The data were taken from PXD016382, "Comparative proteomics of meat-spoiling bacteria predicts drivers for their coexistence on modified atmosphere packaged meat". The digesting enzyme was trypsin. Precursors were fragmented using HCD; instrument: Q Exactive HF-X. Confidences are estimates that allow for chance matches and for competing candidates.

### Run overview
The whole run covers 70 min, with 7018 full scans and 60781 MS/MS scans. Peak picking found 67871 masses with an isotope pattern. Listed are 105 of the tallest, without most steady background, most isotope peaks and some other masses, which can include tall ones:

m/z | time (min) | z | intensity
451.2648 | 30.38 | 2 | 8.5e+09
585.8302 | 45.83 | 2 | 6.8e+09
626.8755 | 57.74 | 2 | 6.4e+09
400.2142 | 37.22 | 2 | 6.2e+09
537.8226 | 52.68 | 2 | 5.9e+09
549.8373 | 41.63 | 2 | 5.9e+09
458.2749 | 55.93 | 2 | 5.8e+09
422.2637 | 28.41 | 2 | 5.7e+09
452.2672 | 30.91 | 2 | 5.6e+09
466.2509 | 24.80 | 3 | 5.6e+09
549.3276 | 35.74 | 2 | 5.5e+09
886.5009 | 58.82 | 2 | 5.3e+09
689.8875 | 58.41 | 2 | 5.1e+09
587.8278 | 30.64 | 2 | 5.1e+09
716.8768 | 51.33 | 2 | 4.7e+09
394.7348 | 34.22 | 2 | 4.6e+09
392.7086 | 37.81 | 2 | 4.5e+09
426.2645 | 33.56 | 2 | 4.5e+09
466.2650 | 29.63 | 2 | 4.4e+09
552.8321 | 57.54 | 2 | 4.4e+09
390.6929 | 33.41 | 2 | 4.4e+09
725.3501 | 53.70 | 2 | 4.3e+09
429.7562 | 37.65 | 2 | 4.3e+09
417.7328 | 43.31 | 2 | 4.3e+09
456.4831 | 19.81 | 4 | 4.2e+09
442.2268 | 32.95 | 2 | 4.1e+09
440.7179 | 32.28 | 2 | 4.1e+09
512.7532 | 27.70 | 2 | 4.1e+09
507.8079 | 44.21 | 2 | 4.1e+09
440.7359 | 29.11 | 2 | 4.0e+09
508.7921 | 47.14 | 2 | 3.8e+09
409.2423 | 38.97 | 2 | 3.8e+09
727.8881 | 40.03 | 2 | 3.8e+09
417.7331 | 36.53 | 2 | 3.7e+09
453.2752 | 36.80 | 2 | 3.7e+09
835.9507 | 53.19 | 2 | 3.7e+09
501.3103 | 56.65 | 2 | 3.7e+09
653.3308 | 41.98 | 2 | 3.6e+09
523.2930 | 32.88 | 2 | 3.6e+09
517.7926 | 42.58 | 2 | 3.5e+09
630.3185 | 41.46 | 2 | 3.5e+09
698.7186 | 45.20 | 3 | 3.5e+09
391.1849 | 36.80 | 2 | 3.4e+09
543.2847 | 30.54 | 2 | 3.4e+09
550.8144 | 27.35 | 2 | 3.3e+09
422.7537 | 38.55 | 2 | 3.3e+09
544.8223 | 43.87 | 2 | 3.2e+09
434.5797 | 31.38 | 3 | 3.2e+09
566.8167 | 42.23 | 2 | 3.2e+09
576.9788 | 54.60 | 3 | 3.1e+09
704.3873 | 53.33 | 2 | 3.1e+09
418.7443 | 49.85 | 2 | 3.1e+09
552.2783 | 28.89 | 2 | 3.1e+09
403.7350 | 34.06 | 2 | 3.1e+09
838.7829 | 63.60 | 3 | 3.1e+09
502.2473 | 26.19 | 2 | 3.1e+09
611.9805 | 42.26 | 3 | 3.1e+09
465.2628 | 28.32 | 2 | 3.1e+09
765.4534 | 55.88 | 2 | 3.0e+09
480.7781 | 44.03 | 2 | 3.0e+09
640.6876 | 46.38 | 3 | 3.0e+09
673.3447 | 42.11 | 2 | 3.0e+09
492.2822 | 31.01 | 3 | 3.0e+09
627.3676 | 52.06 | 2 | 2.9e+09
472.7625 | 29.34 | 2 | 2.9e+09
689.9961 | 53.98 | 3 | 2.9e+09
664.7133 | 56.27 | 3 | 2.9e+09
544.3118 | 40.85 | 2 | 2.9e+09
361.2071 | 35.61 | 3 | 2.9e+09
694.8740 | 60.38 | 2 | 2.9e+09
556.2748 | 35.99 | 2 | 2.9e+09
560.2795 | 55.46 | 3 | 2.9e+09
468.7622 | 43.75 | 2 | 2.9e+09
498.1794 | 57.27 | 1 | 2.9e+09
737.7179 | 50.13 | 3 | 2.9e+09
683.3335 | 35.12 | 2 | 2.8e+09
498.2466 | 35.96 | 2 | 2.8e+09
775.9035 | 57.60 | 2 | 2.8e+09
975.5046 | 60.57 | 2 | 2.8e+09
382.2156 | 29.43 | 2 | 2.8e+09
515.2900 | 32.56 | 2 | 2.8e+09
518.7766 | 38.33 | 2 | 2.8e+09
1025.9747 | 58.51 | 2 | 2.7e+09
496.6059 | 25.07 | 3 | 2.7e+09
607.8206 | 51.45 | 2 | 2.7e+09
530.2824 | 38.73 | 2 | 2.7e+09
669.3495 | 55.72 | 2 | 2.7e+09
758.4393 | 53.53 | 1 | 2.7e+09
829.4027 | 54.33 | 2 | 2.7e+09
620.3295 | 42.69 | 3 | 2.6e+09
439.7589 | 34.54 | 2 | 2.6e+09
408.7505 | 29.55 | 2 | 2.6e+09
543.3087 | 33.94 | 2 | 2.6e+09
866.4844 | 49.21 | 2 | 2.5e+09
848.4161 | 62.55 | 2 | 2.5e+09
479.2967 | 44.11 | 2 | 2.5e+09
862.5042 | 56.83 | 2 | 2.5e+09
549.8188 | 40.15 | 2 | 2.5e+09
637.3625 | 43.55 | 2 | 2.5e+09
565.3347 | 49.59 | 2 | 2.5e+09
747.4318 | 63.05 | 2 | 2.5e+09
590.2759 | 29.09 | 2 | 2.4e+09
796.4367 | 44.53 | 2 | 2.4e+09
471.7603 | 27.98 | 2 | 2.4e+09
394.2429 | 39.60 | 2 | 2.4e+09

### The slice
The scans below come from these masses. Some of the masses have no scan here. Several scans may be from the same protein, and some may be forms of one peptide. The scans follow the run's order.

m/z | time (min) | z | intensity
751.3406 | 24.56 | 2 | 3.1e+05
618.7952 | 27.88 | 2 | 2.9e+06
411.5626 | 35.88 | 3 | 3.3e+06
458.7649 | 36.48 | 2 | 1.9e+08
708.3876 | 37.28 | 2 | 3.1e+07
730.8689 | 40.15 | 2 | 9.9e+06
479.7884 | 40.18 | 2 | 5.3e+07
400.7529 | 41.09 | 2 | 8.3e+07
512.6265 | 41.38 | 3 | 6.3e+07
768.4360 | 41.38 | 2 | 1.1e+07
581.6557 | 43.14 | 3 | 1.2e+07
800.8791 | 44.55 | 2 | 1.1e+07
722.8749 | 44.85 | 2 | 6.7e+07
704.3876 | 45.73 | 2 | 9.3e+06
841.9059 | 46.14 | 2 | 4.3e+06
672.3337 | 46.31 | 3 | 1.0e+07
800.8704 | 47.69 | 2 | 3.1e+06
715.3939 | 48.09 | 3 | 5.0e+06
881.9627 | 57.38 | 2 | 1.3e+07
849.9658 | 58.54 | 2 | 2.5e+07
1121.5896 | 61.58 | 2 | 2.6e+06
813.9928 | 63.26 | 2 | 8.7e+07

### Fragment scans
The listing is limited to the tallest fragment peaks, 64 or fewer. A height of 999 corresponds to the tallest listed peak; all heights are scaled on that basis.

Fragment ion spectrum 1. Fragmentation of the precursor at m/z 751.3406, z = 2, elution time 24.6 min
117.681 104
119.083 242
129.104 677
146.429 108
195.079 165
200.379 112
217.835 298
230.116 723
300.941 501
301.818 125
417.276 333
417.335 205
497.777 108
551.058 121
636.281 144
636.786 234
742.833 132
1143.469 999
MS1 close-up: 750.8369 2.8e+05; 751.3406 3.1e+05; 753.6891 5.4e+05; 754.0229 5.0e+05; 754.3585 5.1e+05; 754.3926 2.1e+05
Annotated peaks: nothing assigned
Sequence: unidentified

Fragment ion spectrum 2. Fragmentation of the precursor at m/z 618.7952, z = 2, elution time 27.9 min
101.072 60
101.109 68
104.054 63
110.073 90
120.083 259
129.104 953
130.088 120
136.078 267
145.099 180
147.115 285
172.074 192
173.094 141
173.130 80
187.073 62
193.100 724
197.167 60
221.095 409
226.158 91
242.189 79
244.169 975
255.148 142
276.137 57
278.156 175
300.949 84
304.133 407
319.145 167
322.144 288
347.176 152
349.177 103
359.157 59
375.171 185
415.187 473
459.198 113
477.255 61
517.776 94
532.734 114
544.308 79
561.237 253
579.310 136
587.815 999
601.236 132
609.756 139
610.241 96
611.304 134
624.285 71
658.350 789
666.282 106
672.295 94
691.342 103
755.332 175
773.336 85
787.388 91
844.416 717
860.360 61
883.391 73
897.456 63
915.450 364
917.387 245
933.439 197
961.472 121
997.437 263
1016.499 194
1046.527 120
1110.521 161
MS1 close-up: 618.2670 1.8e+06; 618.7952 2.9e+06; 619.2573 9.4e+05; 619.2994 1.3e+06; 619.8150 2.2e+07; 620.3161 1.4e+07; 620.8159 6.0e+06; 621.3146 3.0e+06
Annotated peaks: [(147.115, "y1 +K"), (244.169, "y2 +P"), (658.350, "y6"), (787.388, "y7 +E"), (844.416, "y8 +G"), (915.450, "y9 +A"), (1016.499, "y10 +T"), (221.095, "b2 +GY"), (322.144, "b3 +T"), (129.104, "y1-H2O"), (130.088, "y1-NH3"), (226.158, "y2-H2O"), (304.133, "b3-H2O"), (375.171, "b4-H2O"), (561.237, "b6-H2O"), (193.100, "a2"), (145.099, "int(TA-CO)"), (173.094, "int(TA)"), (187.073, "int(GE)"), (359.157, "int(TAGE)"), (415.187, "int(PTTD)"), (101.109, "imm K"), (136.078, "imm Y")]
Sequence: GYTAGEPTTDPK, 90%

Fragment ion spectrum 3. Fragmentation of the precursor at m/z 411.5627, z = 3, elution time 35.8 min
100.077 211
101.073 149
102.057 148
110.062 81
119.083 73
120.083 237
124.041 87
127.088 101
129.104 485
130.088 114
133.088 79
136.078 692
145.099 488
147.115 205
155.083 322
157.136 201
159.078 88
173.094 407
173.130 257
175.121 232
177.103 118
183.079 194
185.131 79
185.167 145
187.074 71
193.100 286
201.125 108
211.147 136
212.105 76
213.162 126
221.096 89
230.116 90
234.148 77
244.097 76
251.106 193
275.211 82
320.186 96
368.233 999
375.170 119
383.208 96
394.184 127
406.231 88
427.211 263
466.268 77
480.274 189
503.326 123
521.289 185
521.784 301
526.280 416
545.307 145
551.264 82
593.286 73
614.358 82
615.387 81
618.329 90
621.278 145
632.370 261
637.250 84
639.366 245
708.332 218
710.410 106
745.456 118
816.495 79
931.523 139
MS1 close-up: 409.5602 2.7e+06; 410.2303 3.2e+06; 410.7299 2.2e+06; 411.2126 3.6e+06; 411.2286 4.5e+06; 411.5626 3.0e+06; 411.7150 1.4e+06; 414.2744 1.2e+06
Annotated peaks: nothing assigned
Sequence: not identified

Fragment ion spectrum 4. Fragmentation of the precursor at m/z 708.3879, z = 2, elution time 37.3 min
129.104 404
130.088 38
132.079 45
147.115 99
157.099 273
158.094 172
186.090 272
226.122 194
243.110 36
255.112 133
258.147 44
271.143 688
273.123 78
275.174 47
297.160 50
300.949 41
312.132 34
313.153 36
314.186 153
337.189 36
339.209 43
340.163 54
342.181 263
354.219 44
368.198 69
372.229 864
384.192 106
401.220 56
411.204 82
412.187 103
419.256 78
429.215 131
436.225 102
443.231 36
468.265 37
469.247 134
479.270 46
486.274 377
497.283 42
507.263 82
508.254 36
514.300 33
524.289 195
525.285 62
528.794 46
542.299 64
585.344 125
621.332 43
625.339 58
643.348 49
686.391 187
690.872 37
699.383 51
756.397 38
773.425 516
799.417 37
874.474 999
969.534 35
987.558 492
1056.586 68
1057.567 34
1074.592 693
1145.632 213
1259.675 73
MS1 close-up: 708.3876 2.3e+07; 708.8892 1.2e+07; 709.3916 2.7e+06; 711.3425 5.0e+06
Annotated peaks: [(147.115, "y1 +K"), (275.174, "y2 +Q"), (372.229, "y3 +P"), (486.274, "y4 +N"), (585.344, "y5 +V"), (686.391, "y6 +T"), (773.425, "y7 +S"), (874.474, "y8 +T"), (987.558, "y9 +L"), (1074.592, "y10 +S"), (1145.632, "y11 +A"), (1259.675, "y12 +N"), (157.099, "b2 +GV"), (271.143, "b3 +N"), (342.181, "b4 +A"), (429.215, "b5 +S"), (542.299, "b6 +L"), (643.348, "b7 +T"), (130.088, "y1-NH3"), (258.147, "y2-NH3"), (354.219, "y3-H2O"), (468.265, "y4-H2O"), (469.247, "y4-NH3"), (756.397, "y7-NH3"), (1056.586, "y10-H2O"), (1057.567, "y10-NH3"), (528.794, "y10-H2O++"), (621.332, "y12-H2O++"), (411.204, "b5-H2O"), (412.187, "b5-NH3"), (524.289, "b6-H2O"), (625.339, "b7-H2O"), (129.104, "a2"), (314.186, "a4"), (401.220, "a5"), (699.383, "p-H2O++"), (158.094, "int(NA-CO)"), (186.090, "int(NA)"), (226.122, "int(PQ)"), (255.112, "int(NAS-H2O)"), (273.123, "int(NAS)"), (340.163, "int(NPQ)")]
Sequence: GVNASLTSTVNPQK, 99%

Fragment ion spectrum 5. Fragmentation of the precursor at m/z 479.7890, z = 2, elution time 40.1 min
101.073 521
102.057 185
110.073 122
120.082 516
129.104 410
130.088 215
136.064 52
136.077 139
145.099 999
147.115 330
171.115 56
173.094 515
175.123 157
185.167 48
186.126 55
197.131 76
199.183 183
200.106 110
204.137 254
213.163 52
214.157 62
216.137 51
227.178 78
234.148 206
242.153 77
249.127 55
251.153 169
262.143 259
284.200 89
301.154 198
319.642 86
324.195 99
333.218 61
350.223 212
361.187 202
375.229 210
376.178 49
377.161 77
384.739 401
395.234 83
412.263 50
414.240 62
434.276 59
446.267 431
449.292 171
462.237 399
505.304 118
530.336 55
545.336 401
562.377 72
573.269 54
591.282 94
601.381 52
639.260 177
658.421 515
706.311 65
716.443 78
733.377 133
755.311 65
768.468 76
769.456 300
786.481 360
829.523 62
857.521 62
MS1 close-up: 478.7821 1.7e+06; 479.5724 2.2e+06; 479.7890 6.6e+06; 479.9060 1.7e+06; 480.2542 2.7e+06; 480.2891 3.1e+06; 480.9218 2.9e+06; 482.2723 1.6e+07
Annotated peaks: [(147.115, "y1 +K"), (262.143, "y2 +D"), (375.229, "y3 +L"), (446.267, "y4 +A"), (545.336, "y5 +V"), (658.421, "y6 +L"), (786.481, "y7 +Q"), (857.521, "y8 +A"), (173.094, "b2 +TA"), (301.154, "b3 +Q"), (414.240, "b4 +L"), (129.104, "y1-H2O"), (130.088, "y1-NH3"), (768.468, "y7-H2O"), (769.456, "y7-NH3"), (384.739, "y7-H2O++"), (145.099, "a2"), (171.115, "int(VA)"), (185.167, "int(LV-CO)"), (200.106, "int(AQ)"), (213.163, "int(LV)"), (214.157, "int(QL-CO)"), (242.153, "int(QL)"), (284.200, "int(LVA)"), (412.263, "int(AQLV)"), (101.073, "imm Q")]
Sequence: TAQLVALDK, 99%
Likely also present: IHVVLGNDETGER (3+), giving y1 175.123, b2 251.153, b3 350.223, y3 361.187, b4 449.292, y4 462.237, b5 562.377, y5 591.282, y6 706.311

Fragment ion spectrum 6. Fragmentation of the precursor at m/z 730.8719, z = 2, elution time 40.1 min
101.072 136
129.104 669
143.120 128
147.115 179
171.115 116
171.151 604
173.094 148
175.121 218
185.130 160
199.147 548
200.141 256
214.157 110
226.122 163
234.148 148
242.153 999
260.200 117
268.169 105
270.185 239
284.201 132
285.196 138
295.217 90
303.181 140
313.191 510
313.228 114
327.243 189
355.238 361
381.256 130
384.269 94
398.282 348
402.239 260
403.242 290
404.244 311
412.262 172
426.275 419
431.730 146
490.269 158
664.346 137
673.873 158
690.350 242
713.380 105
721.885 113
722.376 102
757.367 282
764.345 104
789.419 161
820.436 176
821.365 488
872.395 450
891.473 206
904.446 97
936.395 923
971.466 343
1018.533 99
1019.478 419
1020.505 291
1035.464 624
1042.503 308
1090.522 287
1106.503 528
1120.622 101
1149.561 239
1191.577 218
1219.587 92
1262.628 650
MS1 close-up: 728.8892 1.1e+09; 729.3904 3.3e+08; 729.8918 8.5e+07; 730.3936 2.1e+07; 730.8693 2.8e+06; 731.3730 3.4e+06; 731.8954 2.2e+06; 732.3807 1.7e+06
Annotated peaks: [(175.121, "y1 +R"), (303.181, "y3 +GA"), (764.345, "y7"), (821.365, "y8 +G"), (936.395, "y9 +D"), (1035.464, "y10 +V"), (1106.503, "y11 +A"), (1219.587, "y12 +L"), (242.153, "b3 +AGI"), (355.238, "b4 +L"), (426.275, "b5 +A"), (757.367, "y8-CH4SO"), (872.395, "y9-CH4SO"), (971.466, "y10-CH4SO"), (1042.503, "y11-CH4SO"), (101.072, "a2"), (214.157, "a3"), (327.243, "a4"), (398.282, "a5"), (284.201, "int(GIL)")]
Sequence: AGILAVDGGQM[+15.9949]EGAR, 99%
Likely also present: AKLEEAGVSMGEIK (2+), giving y1 147.115, b2 200.141, y2 260.200, b3 313.228, y8 820.436, y9 891.473, y11 1149.561

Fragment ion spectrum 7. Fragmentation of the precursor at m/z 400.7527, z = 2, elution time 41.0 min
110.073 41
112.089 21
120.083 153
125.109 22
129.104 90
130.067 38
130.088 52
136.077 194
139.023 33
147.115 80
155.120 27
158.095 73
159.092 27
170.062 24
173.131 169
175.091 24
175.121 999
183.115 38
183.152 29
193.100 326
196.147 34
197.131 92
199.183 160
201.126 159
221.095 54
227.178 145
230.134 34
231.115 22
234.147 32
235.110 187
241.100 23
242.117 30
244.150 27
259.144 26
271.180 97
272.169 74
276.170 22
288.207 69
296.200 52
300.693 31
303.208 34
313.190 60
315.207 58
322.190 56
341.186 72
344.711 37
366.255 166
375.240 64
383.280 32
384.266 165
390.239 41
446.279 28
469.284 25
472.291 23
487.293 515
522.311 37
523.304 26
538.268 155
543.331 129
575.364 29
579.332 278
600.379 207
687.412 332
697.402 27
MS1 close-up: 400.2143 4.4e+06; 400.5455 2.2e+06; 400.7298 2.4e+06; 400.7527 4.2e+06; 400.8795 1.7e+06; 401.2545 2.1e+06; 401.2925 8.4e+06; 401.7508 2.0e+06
Annotated peaks: [(147.115, "y1 +K"), (303.208, "y3 +GV"), (390.239, "y4 +S"), (487.293, "y5 +P"), (244.150, "y5++"), (600.379, "y6 +L"), (300.693, "y6++"), (687.412, "y7 +S"), (201.126, "b2 +LS"), (129.104, "y1-H2O"), (130.088, "y1-NH3"), (469.284, "y5-H2O"), (183.115, "b2-H2O"), (296.200, "b3-H2O"), (173.131, "a2"), (242.117, "int(PSG)"), (341.186, "int(PSGV)")]
Sequence: LSLPSGVK, 99%

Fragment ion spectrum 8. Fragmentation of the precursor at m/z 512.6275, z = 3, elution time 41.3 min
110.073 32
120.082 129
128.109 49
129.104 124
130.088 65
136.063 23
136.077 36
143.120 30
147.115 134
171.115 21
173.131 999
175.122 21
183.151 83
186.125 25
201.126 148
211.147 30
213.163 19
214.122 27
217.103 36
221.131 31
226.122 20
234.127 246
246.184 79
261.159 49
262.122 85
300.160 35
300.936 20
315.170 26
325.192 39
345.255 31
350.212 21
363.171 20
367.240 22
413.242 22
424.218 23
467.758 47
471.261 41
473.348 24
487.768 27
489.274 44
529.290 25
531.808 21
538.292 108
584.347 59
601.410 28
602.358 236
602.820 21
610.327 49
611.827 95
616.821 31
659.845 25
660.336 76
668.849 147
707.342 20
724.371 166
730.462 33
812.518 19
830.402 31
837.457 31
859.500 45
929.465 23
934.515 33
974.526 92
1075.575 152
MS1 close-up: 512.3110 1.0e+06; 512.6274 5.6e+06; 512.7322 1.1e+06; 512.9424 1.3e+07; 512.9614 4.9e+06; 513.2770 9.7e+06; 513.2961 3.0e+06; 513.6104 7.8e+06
Annotated peaks: [(147.115, "y1 +K"), (261.159, "y2 +N"), (610.327, "y5 +VSY"), (724.371, "y6 +N"), (837.457, "y7 +I"), (934.515, "y8 +P"), (467.758, "y8++"), (489.274, "b5"), (602.358, "b6 +L"), (350.212, "b7++ +P"), (129.104, "y1-H2O"), (130.088, "y1-NH3"), (707.342, "y6-NH3"), (300.160, "b3-NH3"), (471.261, "b5-H2O"), (584.347, "b6-H2O"), (325.192, "int(PIN)"), (136.077, "imm Y")]
Sequence: KTSATLPINVSYNK, 99%

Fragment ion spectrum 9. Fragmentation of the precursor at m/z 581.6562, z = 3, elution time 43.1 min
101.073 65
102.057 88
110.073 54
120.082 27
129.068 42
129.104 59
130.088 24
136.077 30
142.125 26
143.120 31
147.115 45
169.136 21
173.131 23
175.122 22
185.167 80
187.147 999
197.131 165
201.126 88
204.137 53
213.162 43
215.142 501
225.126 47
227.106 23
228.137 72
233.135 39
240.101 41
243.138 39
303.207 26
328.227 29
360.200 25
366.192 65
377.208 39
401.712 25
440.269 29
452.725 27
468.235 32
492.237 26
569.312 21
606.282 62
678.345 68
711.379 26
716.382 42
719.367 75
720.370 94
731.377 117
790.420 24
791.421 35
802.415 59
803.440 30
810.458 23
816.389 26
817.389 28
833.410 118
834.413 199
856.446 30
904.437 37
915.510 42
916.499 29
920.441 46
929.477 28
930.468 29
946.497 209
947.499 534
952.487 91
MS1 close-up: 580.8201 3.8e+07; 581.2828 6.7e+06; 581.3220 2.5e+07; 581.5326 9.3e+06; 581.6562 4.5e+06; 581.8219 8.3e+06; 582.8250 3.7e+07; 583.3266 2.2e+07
Annotated peaks: [(175.122, "y1 +R"), (731.377, "y6"), (366.192, "y6++"), (802.415, "y7 +A"), (401.712, "y7++"), (711.379, "b7-H2O"), (101.073, "a1"), (102.057, "imm E")]
Sequence: QTVDATLVIAPEDSKR, 60%
Likely also present: TILNLNDTEK (2+), giving y1 147.115, b2 215.142, b3 328.227, y3 377.208, y4 492.237, y5 606.282, y6 719.367, y7 833.410, y8 946.497

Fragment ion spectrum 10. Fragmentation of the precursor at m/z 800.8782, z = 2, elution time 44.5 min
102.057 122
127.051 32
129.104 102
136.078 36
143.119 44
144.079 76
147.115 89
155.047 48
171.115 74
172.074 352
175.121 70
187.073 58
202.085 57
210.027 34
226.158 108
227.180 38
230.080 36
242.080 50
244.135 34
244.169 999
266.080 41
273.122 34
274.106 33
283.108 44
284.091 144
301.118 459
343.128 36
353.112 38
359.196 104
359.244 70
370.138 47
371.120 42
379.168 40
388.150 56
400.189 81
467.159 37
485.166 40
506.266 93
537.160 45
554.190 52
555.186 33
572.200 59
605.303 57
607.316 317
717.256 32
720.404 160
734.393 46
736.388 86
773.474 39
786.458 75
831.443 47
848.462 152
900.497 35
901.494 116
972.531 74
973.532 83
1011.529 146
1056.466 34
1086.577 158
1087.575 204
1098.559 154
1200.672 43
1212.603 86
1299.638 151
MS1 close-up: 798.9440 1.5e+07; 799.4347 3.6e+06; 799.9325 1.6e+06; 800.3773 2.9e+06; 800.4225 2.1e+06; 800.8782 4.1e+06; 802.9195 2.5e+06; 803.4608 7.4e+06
Annotated peaks: [(147.115, "y1 +K"), (244.169, "y2 +P"), (359.196, "y3 +D"), (506.266, "y4 +F"), (607.316, "y5 +T"), (720.404, "y6 +I"), (848.462, "y7 +Q"), (1011.529, "y8 +Y"), (1098.559, "y9 +S"), (1212.603, "y10 +N"), (1299.638, "y11 +S"), (172.074, "b2 +NG"), (301.118, "b3 +E"), (388.150, "b4 +S"), (129.104, "y1-H2O"), (226.158, "y2-H2O"), (155.047, "b2-NH3"), (283.108, "b3-H2O"), (284.091, "b3-NH3"), (370.138, "b4-H2O"), (485.166, "b5-NH3"), (572.200, "b6-NH3"), (144.079, "a2"), (273.122, "a3"), (187.073, "int(GE)"), (202.085, "int(SN)"), (274.106, "int(GES)"), (379.168, "int(SYQ)"), (102.057, "imm E"), (136.078, "imm Y")]
Sequence: NGESNSYQITFDPK picked at isotope +1, 99%

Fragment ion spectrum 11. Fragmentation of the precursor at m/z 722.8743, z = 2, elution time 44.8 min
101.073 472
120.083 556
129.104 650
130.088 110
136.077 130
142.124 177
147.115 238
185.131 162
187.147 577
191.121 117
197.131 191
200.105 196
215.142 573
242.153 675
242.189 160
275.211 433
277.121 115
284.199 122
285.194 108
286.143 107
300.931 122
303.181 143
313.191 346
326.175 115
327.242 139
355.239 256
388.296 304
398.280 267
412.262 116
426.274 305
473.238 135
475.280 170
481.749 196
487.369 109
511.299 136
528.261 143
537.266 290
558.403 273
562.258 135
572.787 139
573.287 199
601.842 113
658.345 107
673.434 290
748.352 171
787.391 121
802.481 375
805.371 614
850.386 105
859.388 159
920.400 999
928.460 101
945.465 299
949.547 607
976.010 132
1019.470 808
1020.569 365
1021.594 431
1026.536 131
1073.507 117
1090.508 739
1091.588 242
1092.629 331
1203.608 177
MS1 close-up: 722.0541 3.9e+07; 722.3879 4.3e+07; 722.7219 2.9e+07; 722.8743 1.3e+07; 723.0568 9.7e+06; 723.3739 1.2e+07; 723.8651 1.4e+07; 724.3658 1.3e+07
Compared with scan 6, this peptide measures about 16.00 Da lighter. Recurring here: scan 6's b3, b4, b5 and y3. Moved by the same mass: that scan's y7 to 748.352, y8 to 805.371, y9 to 920.400, y10 to 1019.470, y11 to 1090.508.
Annotated peaks: [(303.181, "y3 +GAR"), (748.352, "y7"), (805.371, "y8 +G"), (920.400, "y9 +D"), (1019.470, "y10 +V"), (1090.508, "y11 +A"), (242.153, "b3 +AGI"), (355.239, "b4 +L"), (426.274, "b5 +A"), (101.073, "a2"), (327.242, "a4"), (398.280, "a5"), (284.199, "int(GIL)"), (286.143, "int(AVD)")]
Sequence: AGILAVDGGQMEGAR, 99%
Likely also present: LTEDKAESAQAAFEDAVIKK (3+), giving y1 147.115, b2 215.142, y2 275.211, y3 388.296, y4 487.369, y5 558.403, b6 658.345, y6 673.434, b7 787.391, y7 802.481, b9 945.465, y8 949.547

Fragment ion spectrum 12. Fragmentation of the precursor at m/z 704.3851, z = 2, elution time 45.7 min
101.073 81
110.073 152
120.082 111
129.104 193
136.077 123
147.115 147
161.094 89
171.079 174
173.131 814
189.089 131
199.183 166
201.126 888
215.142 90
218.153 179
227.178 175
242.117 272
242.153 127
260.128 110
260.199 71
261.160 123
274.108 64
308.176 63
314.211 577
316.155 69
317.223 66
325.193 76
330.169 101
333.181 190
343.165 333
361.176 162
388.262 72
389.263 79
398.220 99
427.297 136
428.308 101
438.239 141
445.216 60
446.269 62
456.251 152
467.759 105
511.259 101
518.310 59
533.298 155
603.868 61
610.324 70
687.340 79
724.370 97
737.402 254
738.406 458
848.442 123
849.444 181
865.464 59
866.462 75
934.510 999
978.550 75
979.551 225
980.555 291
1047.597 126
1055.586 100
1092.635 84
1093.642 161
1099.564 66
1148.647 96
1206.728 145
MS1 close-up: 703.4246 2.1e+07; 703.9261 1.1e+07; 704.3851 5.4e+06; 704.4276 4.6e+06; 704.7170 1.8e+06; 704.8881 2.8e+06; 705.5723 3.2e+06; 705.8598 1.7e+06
Compared with scan 8, this peptide measures about 128.11 Da lighter. Recurring here: scan 8's y1, y2, y5, y6, y8 and y8++. Shifted by that mass: scan 8's b5 to 361.176 (b4 here).
Annotated peaks: [(147.115, "y1 +K"), (261.160, "y2 +N"), (511.259, "y4 +SY"), (610.324, "y5 +V"), (724.370, "y6 +N"), (934.510, "y8 +PI"), (467.759, "y8++"), (1047.597, "y9 +L"), (1148.647, "y10 +T"), (189.089, "b2 +TS"), (260.128, "b3 +A"), (361.176, "b4 +T"), (129.104, "y1-H2O"), (171.079, "b2-H2O"), (242.117, "b3-H2O"), (343.165, "b4-H2O"), (456.251, "b5-H2O"), (161.094, "a2"), (333.181, "a4"), (325.193, "int(PIN)"), (136.077, "imm Y")]
Sequence: TSATLPINVSYNK, 99%
Likely also present: TVLILQPELHNK (2+), giving b2 201.126, b3 314.211, y3 398.220, b4 427.297, y6 737.402, y7 865.464, y8 978.550

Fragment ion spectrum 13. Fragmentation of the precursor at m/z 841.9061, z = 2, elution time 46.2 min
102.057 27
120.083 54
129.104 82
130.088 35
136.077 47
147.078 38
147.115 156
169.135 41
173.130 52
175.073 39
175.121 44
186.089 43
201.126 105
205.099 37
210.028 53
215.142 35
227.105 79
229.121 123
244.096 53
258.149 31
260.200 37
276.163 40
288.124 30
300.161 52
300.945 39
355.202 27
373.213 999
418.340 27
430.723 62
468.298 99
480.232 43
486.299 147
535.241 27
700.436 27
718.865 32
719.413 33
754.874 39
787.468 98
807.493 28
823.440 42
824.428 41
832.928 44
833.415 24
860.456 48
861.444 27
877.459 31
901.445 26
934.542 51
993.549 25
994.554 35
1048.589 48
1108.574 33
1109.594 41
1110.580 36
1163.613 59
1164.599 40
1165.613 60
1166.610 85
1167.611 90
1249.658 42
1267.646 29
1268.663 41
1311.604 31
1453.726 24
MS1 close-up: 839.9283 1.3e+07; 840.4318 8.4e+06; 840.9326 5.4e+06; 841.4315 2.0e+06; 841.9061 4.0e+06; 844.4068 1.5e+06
Annotated peaks: [(147.115, "y1 +K"), (276.163, "y2 +E"), (373.213, "y3 +P"), (486.299, "y4 +I"), (700.436, "y6 +TI"), (787.468, "y7 +S"), (934.542, "y8 +F"), (1048.589, "y9 +N"), (1249.658, "y11 +SN"), (754.874, "y14++ +SN[+0.9840]G"), (175.073, "b2 +SS"), (129.104, "y1-H2O"), (130.088, "y1-NH3"), (258.149, "y2-H2O"), (355.202, "y3-H2O"), (244.096, "b3-H2O"), (147.078, "a2"), (215.142, "int(TI)"), (227.105, "int(PE)"), (102.057, "imm E"), (120.083, "imm F")]
Sequence: SSSN[+0.9840]GSNNFSTIIPEK, 70%; SSSNGSN[+0.9840]NFSTIIPEK, 25%
Too few site-determining ions to place the modification firmly.

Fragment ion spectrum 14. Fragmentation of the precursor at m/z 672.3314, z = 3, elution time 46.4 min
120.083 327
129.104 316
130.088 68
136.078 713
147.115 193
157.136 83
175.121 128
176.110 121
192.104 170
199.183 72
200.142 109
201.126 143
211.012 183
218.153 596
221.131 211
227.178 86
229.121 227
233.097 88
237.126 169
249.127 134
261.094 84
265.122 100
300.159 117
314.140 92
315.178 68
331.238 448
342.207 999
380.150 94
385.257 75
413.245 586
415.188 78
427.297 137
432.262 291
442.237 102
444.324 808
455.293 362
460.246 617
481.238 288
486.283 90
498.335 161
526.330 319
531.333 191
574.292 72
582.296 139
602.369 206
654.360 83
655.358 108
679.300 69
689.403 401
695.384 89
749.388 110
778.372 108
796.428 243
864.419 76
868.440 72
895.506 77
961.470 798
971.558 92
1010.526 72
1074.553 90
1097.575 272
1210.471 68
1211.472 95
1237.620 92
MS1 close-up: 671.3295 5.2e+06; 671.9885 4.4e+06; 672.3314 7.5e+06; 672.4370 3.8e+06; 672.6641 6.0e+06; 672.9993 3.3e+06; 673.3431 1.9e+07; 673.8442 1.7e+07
Annotated peaks: [(147.115, "y1 +K"), (749.388, "y7"), (864.419, "y8 +D"), (961.470, "y9 +P"), (481.238, "y9++"), (1074.553, "y10 +I"), (1237.620, "y11 +Y"), (265.122, "b2 +YT"), (380.150, "b3 +D"), (679.300, "b6 +LAD"), (778.372, "b7 +V"), (129.104, "y1-H2O"), (130.088, "y1-NH3"), (460.246, "y4-NH3"), (237.126, "a2"), (300.159, "int(DLA)"), (415.188, "int(DLAD)"), (136.078, "imm Y")]
Sequence: YTDLADVYIPDSNADSKK, 99%

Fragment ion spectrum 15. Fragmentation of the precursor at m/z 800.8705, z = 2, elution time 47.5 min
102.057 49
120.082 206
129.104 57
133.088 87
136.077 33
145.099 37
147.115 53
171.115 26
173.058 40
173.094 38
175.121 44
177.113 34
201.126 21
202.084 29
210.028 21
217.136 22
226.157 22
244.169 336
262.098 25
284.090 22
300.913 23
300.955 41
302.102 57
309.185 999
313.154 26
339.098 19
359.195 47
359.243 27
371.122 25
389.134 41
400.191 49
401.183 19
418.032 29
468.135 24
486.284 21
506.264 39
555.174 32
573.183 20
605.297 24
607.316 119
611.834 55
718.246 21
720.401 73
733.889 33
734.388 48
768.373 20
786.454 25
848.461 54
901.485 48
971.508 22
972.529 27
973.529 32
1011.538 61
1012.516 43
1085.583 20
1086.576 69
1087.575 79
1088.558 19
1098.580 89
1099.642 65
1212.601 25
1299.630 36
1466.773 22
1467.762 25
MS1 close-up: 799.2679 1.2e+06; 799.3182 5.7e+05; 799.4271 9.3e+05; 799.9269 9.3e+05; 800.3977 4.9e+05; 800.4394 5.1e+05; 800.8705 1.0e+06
Annotated peaks: [(147.115, "y1 +K"), (244.169, "y2 +P"), (359.195, "y3 +D"), (506.264, "y4 +F"), (607.316, "y5 +T"), (720.401, "y6 +I"), (848.461, "y7 +Q"), (1212.601, "y10 +NSY"), (1299.630, "y11 +S"), (173.058, "b2 +N[+0.9840]G"), (302.102, "b3 +E"), (389.134, "b4 +S"), (129.104, "y1-H2O"), (226.157, "y2-H2O"), (284.090, "b3-H2O"), (371.122, "b4-H2O"), (573.183, "b6-NH3"), (102.057, "imm E"), (120.082, "imm F"), (136.077, "imm Y")]
Sequence: N[+0.9840]GESNSYQITFDPK, 98%

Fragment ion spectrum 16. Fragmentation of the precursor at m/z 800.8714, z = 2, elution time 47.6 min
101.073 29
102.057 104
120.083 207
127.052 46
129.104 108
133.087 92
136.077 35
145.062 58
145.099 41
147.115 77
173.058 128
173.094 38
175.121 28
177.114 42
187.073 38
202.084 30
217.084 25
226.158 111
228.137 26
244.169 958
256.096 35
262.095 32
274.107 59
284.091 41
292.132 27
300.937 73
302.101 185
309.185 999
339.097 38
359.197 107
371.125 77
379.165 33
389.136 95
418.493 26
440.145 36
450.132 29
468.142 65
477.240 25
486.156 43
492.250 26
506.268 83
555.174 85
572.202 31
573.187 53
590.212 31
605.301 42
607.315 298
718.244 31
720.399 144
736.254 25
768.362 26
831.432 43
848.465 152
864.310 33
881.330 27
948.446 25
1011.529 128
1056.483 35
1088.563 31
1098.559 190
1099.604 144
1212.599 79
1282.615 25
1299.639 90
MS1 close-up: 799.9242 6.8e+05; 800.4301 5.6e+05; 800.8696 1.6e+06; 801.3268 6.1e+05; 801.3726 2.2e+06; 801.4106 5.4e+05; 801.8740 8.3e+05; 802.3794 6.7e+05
Same precursor as scan 15 and at about the same time. The peaks in common include that scan's y2, y3, y4, y5, y6, y7, y10 and y11.
Annotated peaks: [(147.115, "y1 +K"), (244.169, "y2 +P"), (359.197, "y3 +D"), (506.268, "y4 +F"), (607.315, "y5 +T"), (720.399, "y6 +I"), (848.465, "y7 +Q"), (1011.529, "y8 +Y"), (1098.559, "y9 +S"), (1212.599, "y10 +N"), (1299.639, "y11 +S"), (173.058, "b2 +N[+0.9840]G"), (302.101, "b3 +E"), (389.136, "b4 +S"), (590.212, "b6 +NS"), (881.330, "b8 +YQ"), (129.104, "y1-H2O"), (226.158, "y2-H2O"), (831.432, "y7-NH3"), (1282.615, "y11-NH3"), (284.091, "b3-H2O"), (371.125, "b4-H2O"), (486.156, "b5-NH3"), (572.202, "b6-H2O"), (573.187, "b6-NH3"), (736.254, "b7-NH3"), (864.310, "b8-NH3"), (145.062, "a2"), (274.107, "a3"), (187.073, "int(GE)"), (202.084, "int(SN)"), (217.084, "int(ES)"), (292.132, "int(YQ)"), (379.165, "int(SYQ)"), (477.240, "int(ITFD)"), (492.250, "int(SYQI)"), (101.073, "imm Q"), (102.057, "imm E"), (120.083, "imm F"), (136.077, "imm Y")]
Sequence: N[+0.9840]GESNSYQITFDPK, 95%

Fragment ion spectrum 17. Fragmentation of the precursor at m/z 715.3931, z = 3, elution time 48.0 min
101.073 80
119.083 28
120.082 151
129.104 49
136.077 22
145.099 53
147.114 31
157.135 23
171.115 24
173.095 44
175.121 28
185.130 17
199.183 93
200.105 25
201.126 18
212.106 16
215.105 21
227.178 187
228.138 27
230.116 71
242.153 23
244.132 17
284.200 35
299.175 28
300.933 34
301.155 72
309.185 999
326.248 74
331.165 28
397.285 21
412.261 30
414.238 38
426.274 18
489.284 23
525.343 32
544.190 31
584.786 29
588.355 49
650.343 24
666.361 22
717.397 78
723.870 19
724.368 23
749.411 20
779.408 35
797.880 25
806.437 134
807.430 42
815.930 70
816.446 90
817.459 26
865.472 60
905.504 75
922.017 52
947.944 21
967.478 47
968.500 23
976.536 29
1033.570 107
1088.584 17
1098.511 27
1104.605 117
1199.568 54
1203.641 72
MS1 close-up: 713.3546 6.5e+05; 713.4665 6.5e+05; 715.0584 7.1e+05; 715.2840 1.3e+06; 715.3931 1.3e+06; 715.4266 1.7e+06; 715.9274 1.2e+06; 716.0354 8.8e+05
Annotated peaks: [(175.121, "y1 +R"), (489.284, "y4 +NLS"), (588.355, "y5 +V"), (717.397, "y6 +E"), (1088.584, "y10"), (666.361, "y12++ +KN[+0.9840]"), (723.870, "y13++ +D"), (815.930, "y15++ +AL"), (865.472, "y16++ +V"), (922.017, "y17++ +L"), (173.095, "b2 +TA"), (301.155, "b3 +Q"), (414.238, "b4 +L"), (807.430, "y15-NH3++"), (145.099, "a2"), (101.073, "imm Q"), (724.368, "y13++ isotope")]
Sequence: TAQLVALDKN[+0.9840]GNTVEVNLSR picked at isotope +1, 90%

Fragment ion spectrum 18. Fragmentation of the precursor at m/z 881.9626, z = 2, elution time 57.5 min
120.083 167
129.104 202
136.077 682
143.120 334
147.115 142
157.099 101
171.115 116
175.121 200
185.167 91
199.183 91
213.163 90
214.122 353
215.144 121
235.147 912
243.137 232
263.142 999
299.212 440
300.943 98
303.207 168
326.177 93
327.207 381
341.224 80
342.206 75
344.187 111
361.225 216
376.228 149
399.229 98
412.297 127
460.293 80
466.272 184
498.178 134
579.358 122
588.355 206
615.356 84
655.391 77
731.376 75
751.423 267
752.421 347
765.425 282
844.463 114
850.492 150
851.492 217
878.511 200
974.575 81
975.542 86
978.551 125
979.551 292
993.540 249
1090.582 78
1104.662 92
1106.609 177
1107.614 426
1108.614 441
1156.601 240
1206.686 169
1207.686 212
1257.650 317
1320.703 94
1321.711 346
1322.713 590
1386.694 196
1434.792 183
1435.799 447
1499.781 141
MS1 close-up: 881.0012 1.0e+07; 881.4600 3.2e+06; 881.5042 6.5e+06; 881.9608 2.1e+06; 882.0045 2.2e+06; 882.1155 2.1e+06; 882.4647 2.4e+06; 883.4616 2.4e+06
Annotated peaks: [(147.115, "y1 +K"), (303.207, "y3 +GV"), (466.272, "y4 +Y"), (579.358, "y5 +L"), (765.425, "y7 +GE"), (878.511, "y8 +L"), (993.540, "y9 +D"), (1156.601, "y10 +Y"), (1257.650, "y11 +T"), (1386.694, "y12 +E"), (1499.781, "y13 +I"), (263.142, "b2 +YV"), (376.228, "b3 +I"), (129.104, "y1-H2O"), (235.147, "a2"), (326.177, "int(IET-H2O)"), (342.206, "int(VIE)"), (344.187, "int(IET)"), (136.077, "imm Y")]
Sequence: YVIETYDLGELYGVK picked at isotope +1, 99%

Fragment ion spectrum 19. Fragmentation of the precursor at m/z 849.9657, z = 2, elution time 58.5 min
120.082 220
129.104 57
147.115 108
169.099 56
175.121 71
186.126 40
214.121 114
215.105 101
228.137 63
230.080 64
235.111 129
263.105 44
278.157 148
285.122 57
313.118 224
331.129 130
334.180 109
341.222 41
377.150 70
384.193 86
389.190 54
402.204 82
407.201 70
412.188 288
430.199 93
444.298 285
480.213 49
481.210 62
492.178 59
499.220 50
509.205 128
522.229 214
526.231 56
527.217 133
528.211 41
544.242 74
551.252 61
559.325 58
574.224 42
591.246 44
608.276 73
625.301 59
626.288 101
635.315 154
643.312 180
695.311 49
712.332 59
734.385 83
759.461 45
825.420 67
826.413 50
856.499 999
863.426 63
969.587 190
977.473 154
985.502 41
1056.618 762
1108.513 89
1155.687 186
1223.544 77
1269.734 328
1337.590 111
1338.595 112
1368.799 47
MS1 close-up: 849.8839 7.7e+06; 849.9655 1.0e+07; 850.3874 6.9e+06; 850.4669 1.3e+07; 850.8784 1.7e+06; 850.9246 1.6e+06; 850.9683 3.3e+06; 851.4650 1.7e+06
Annotated peaks: [(175.121, "y1 +R"), (444.298, "y4 +GIV"), (559.325, "y5 +D"), (856.499, "y8 +PSI"), (969.587, "y9 +L"), (1056.618, "y10 +S"), (1155.687, "y11 +V"), (1269.734, "y12 +N"), (1368.799, "y13 +V"), (230.080, "b3 +N[+0.9840]GG"), (331.129, "b4 +T"), (430.199, "b5 +V"), (544.242, "b6 +N"), (643.312, "b7 +V"), (313.118, "b4-H2O"), (412.188, "b5-H2O"), (526.231, "b6-H2O"), (527.217, "b6-NH3"), (625.301, "b7-H2O"), (626.288, "b7-NH3"), (712.332, "b8-H2O"), (825.420, "b9-H2O"), (402.204, "a5"), (186.126, "int(VN-CO)"), (214.121, "int(VN)")]
Sequence: N[+0.9840]GGTVNVSLPSIDGIVR, 98%

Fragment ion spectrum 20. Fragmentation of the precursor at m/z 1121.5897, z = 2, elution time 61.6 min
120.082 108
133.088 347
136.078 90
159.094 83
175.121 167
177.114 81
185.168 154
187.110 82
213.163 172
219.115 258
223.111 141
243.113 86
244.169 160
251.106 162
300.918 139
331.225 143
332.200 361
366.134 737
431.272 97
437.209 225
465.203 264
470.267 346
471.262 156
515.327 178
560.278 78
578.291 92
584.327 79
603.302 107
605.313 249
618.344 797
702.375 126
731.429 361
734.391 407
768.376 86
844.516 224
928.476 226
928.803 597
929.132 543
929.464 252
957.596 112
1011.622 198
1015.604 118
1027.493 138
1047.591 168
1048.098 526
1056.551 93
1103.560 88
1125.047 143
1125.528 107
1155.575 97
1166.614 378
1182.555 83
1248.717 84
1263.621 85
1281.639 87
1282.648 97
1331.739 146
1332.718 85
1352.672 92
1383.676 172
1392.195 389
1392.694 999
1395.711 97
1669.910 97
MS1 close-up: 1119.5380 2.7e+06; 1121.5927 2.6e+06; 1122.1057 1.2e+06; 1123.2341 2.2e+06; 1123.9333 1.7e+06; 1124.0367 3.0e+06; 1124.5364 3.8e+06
Annotated peaks: [(175.121, "y1 +R"), (618.344, "y5"), (731.429, "y6 +L"), (844.516, "y7 +I"), (957.596, "y8 +I"), (1248.717, "y10 +QY"), (243.113, "b3 +ANG"), (929.464, "b10-CH4SO"), (120.082, "imm F"), (136.078, "imm Y")]
Sequence: ANGLSFGQAM[+15.9949]QYIILPQAFR picked at isotope +1, 60%; AN[+0.9840]GLSFGQAM[+15.9949]QYIILPQAFR, 15%
The 1 Da shift has two readings: isotope or deamidation.

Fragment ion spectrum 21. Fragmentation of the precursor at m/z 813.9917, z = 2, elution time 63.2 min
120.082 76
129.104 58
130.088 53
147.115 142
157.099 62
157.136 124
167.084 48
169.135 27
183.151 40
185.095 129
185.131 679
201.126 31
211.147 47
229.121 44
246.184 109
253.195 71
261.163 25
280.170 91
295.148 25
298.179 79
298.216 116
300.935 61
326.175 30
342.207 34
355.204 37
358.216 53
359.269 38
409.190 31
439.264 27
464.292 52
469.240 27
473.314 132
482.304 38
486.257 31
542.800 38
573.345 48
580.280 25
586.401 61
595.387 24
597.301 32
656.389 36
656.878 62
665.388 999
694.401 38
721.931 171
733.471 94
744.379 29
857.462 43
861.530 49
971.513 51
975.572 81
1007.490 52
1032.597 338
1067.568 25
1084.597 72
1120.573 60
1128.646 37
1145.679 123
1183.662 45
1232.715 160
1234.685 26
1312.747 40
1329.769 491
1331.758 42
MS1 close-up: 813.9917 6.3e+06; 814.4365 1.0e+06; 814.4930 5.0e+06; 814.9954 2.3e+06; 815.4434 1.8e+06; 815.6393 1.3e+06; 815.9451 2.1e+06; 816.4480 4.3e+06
Annotated peaks: [(147.115, "y1 +K"), (246.184, "y2 +V"), (359.269, "y3 +L"), (473.314, "y4 +N"), (586.401, "y5 +I"), (733.471, "y6 +F"), (861.530, "y7 +Q"), (975.572, "y8 +N"), (1032.597, "y9 +G"), (1145.679, "y10 +L"), (573.345, "y10++"), (1232.715, "y11 +S"), (1329.769, "y12 +P"), (665.388, "y12++"), (721.931, "y13++ +L"), (185.131, "b2 +IA"), (298.216, "b3 +L"), (482.304, "b5 +PS"), (595.387, "b6 +L"), (129.104, "y1-H2O"), (130.088, "y1-NH3"), (1128.646, "y10-NH3"), (1312.747, "y12-NH3"), (656.389, "y12-H2O++"), (656.878, "y12-NH3++"), (464.292, "b5-H2O"), (157.136, "a2"), (157.099, "int(PS-CO)"), (167.084, "int(PS-H2O)"), (183.151, "int(LP-CO)"), (185.095, "int(PS)"), (201.126, "int(SL)"), (211.147, "int(LP)"), (261.163, "int(FI)"), (280.170, "int(LPS-H2O)"), (298.179, "int(LPS)"), (355.204, "int(PSLG)"), (120.082, "imm F")]
Sequence: IALPSLGNQFINLVK, 99%

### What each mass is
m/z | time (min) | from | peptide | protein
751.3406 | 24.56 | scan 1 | unassigned | -
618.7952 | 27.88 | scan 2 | GYTAGEPTTDPK | Lipase chaperone (A0AB35FYG5)
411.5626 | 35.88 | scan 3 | unassigned | -
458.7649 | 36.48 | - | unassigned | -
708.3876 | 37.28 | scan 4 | GVNASLTSTVNPQK | Lipase chaperone (A0AB35FYG5)
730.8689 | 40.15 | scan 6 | AGILAVDGGQM[+15.9949]EGAR | Amino acid ABC transporter permease (A0ABS7V121)
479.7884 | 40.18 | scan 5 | TAQLVALDK | Lipase chaperone (A0AB35FYG5)
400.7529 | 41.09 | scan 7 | LSLPSGVK | Lipase chaperone (A0AB35FYG5)
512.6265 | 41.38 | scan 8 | KTSATLPINVSYNK | Lipase chaperone (A0AB35FYG5)
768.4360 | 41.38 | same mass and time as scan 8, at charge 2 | KTSATLPINVSYNK | Lipase chaperone (A0AB35FYG5)
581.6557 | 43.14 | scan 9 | QTVDATLVIAPEDSKR (uncertain) | Lipase chaperone (A0AB35FYG5), if the peptide is right
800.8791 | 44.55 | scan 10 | NGESNSYQITFDPK picked at isotope +1 | Lipase chaperone (A0AB35FYG5)
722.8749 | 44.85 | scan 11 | AGILAVDGGQMEGAR | Amino acid ABC transporter permease (A0ABS7V121)
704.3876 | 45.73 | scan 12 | TSATLPINVSYNK | Lipase chaperone (A0AB35FYG5)
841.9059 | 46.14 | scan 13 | SSSN[+0.9840]GSNNFSTIIPEK (site uncertain) | Lipase chaperone (A0AB35FYG5)
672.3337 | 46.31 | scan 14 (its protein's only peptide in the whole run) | YTDLADVYIPDSNADSKK | Uncharacterized protein (A0AB35G2G6) (rests on one peptide)
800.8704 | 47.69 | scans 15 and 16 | N[+0.9840]GESNSYQITFDPK | Lipase chaperone (A0AB35FYG5)
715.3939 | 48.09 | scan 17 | TAQLVALDKN[+0.9840]GNTVEVNLSR picked at isotope +1 | Lipase chaperone (A0AB35FYG5)
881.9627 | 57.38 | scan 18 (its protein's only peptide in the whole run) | YVIETYDLGELYGVK picked at isotope +1 | Uncharacterized protein (A0AB35G2G6) (rests on one peptide)
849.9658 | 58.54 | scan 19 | N[+0.9840]GGTVNVSLPSIDGIVR | Lipase chaperone (A0AB35FYG5)
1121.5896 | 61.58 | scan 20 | ANGLSFGQAM[+15.9949]QYIILPQAFR picked at isotope +1 (uncertain) | Amino acid ABC transporter permease (A0ABS7V121), if the peptide is right
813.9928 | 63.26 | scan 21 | IALPSLGNQFINLVK | Amino acid ABC transporter permease (A0ABS7V121)

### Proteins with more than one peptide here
- Scans 2, 4, 5, 7, 8, 10, 12, 13, 15, 16, 17 and 19: 10 peptides of Lipase chaperone (KII88_03015, A0AB35FYG5). These scans cover residues 34-49, 117-130, 138-151, 157-168, 189-196, 202-221, 246-259 and 287-303 of its 359 residues. Scan 9 may belong here too.
- Scans 6, 11 and 21: 2 peptides of Amino acid ABC transporter permease (KIJ07_01270, A0ABS7V121). These scans cover residues 104-118 and 139-153 of its 213 residues. Scan 20 may belong here too.
- Scans 14 and 18: 2 peptides of Uncharacterized protein (KII88_09545, A0AB35G2G6). These scans cover residues 20-37 and 42-56 of its 85 residues.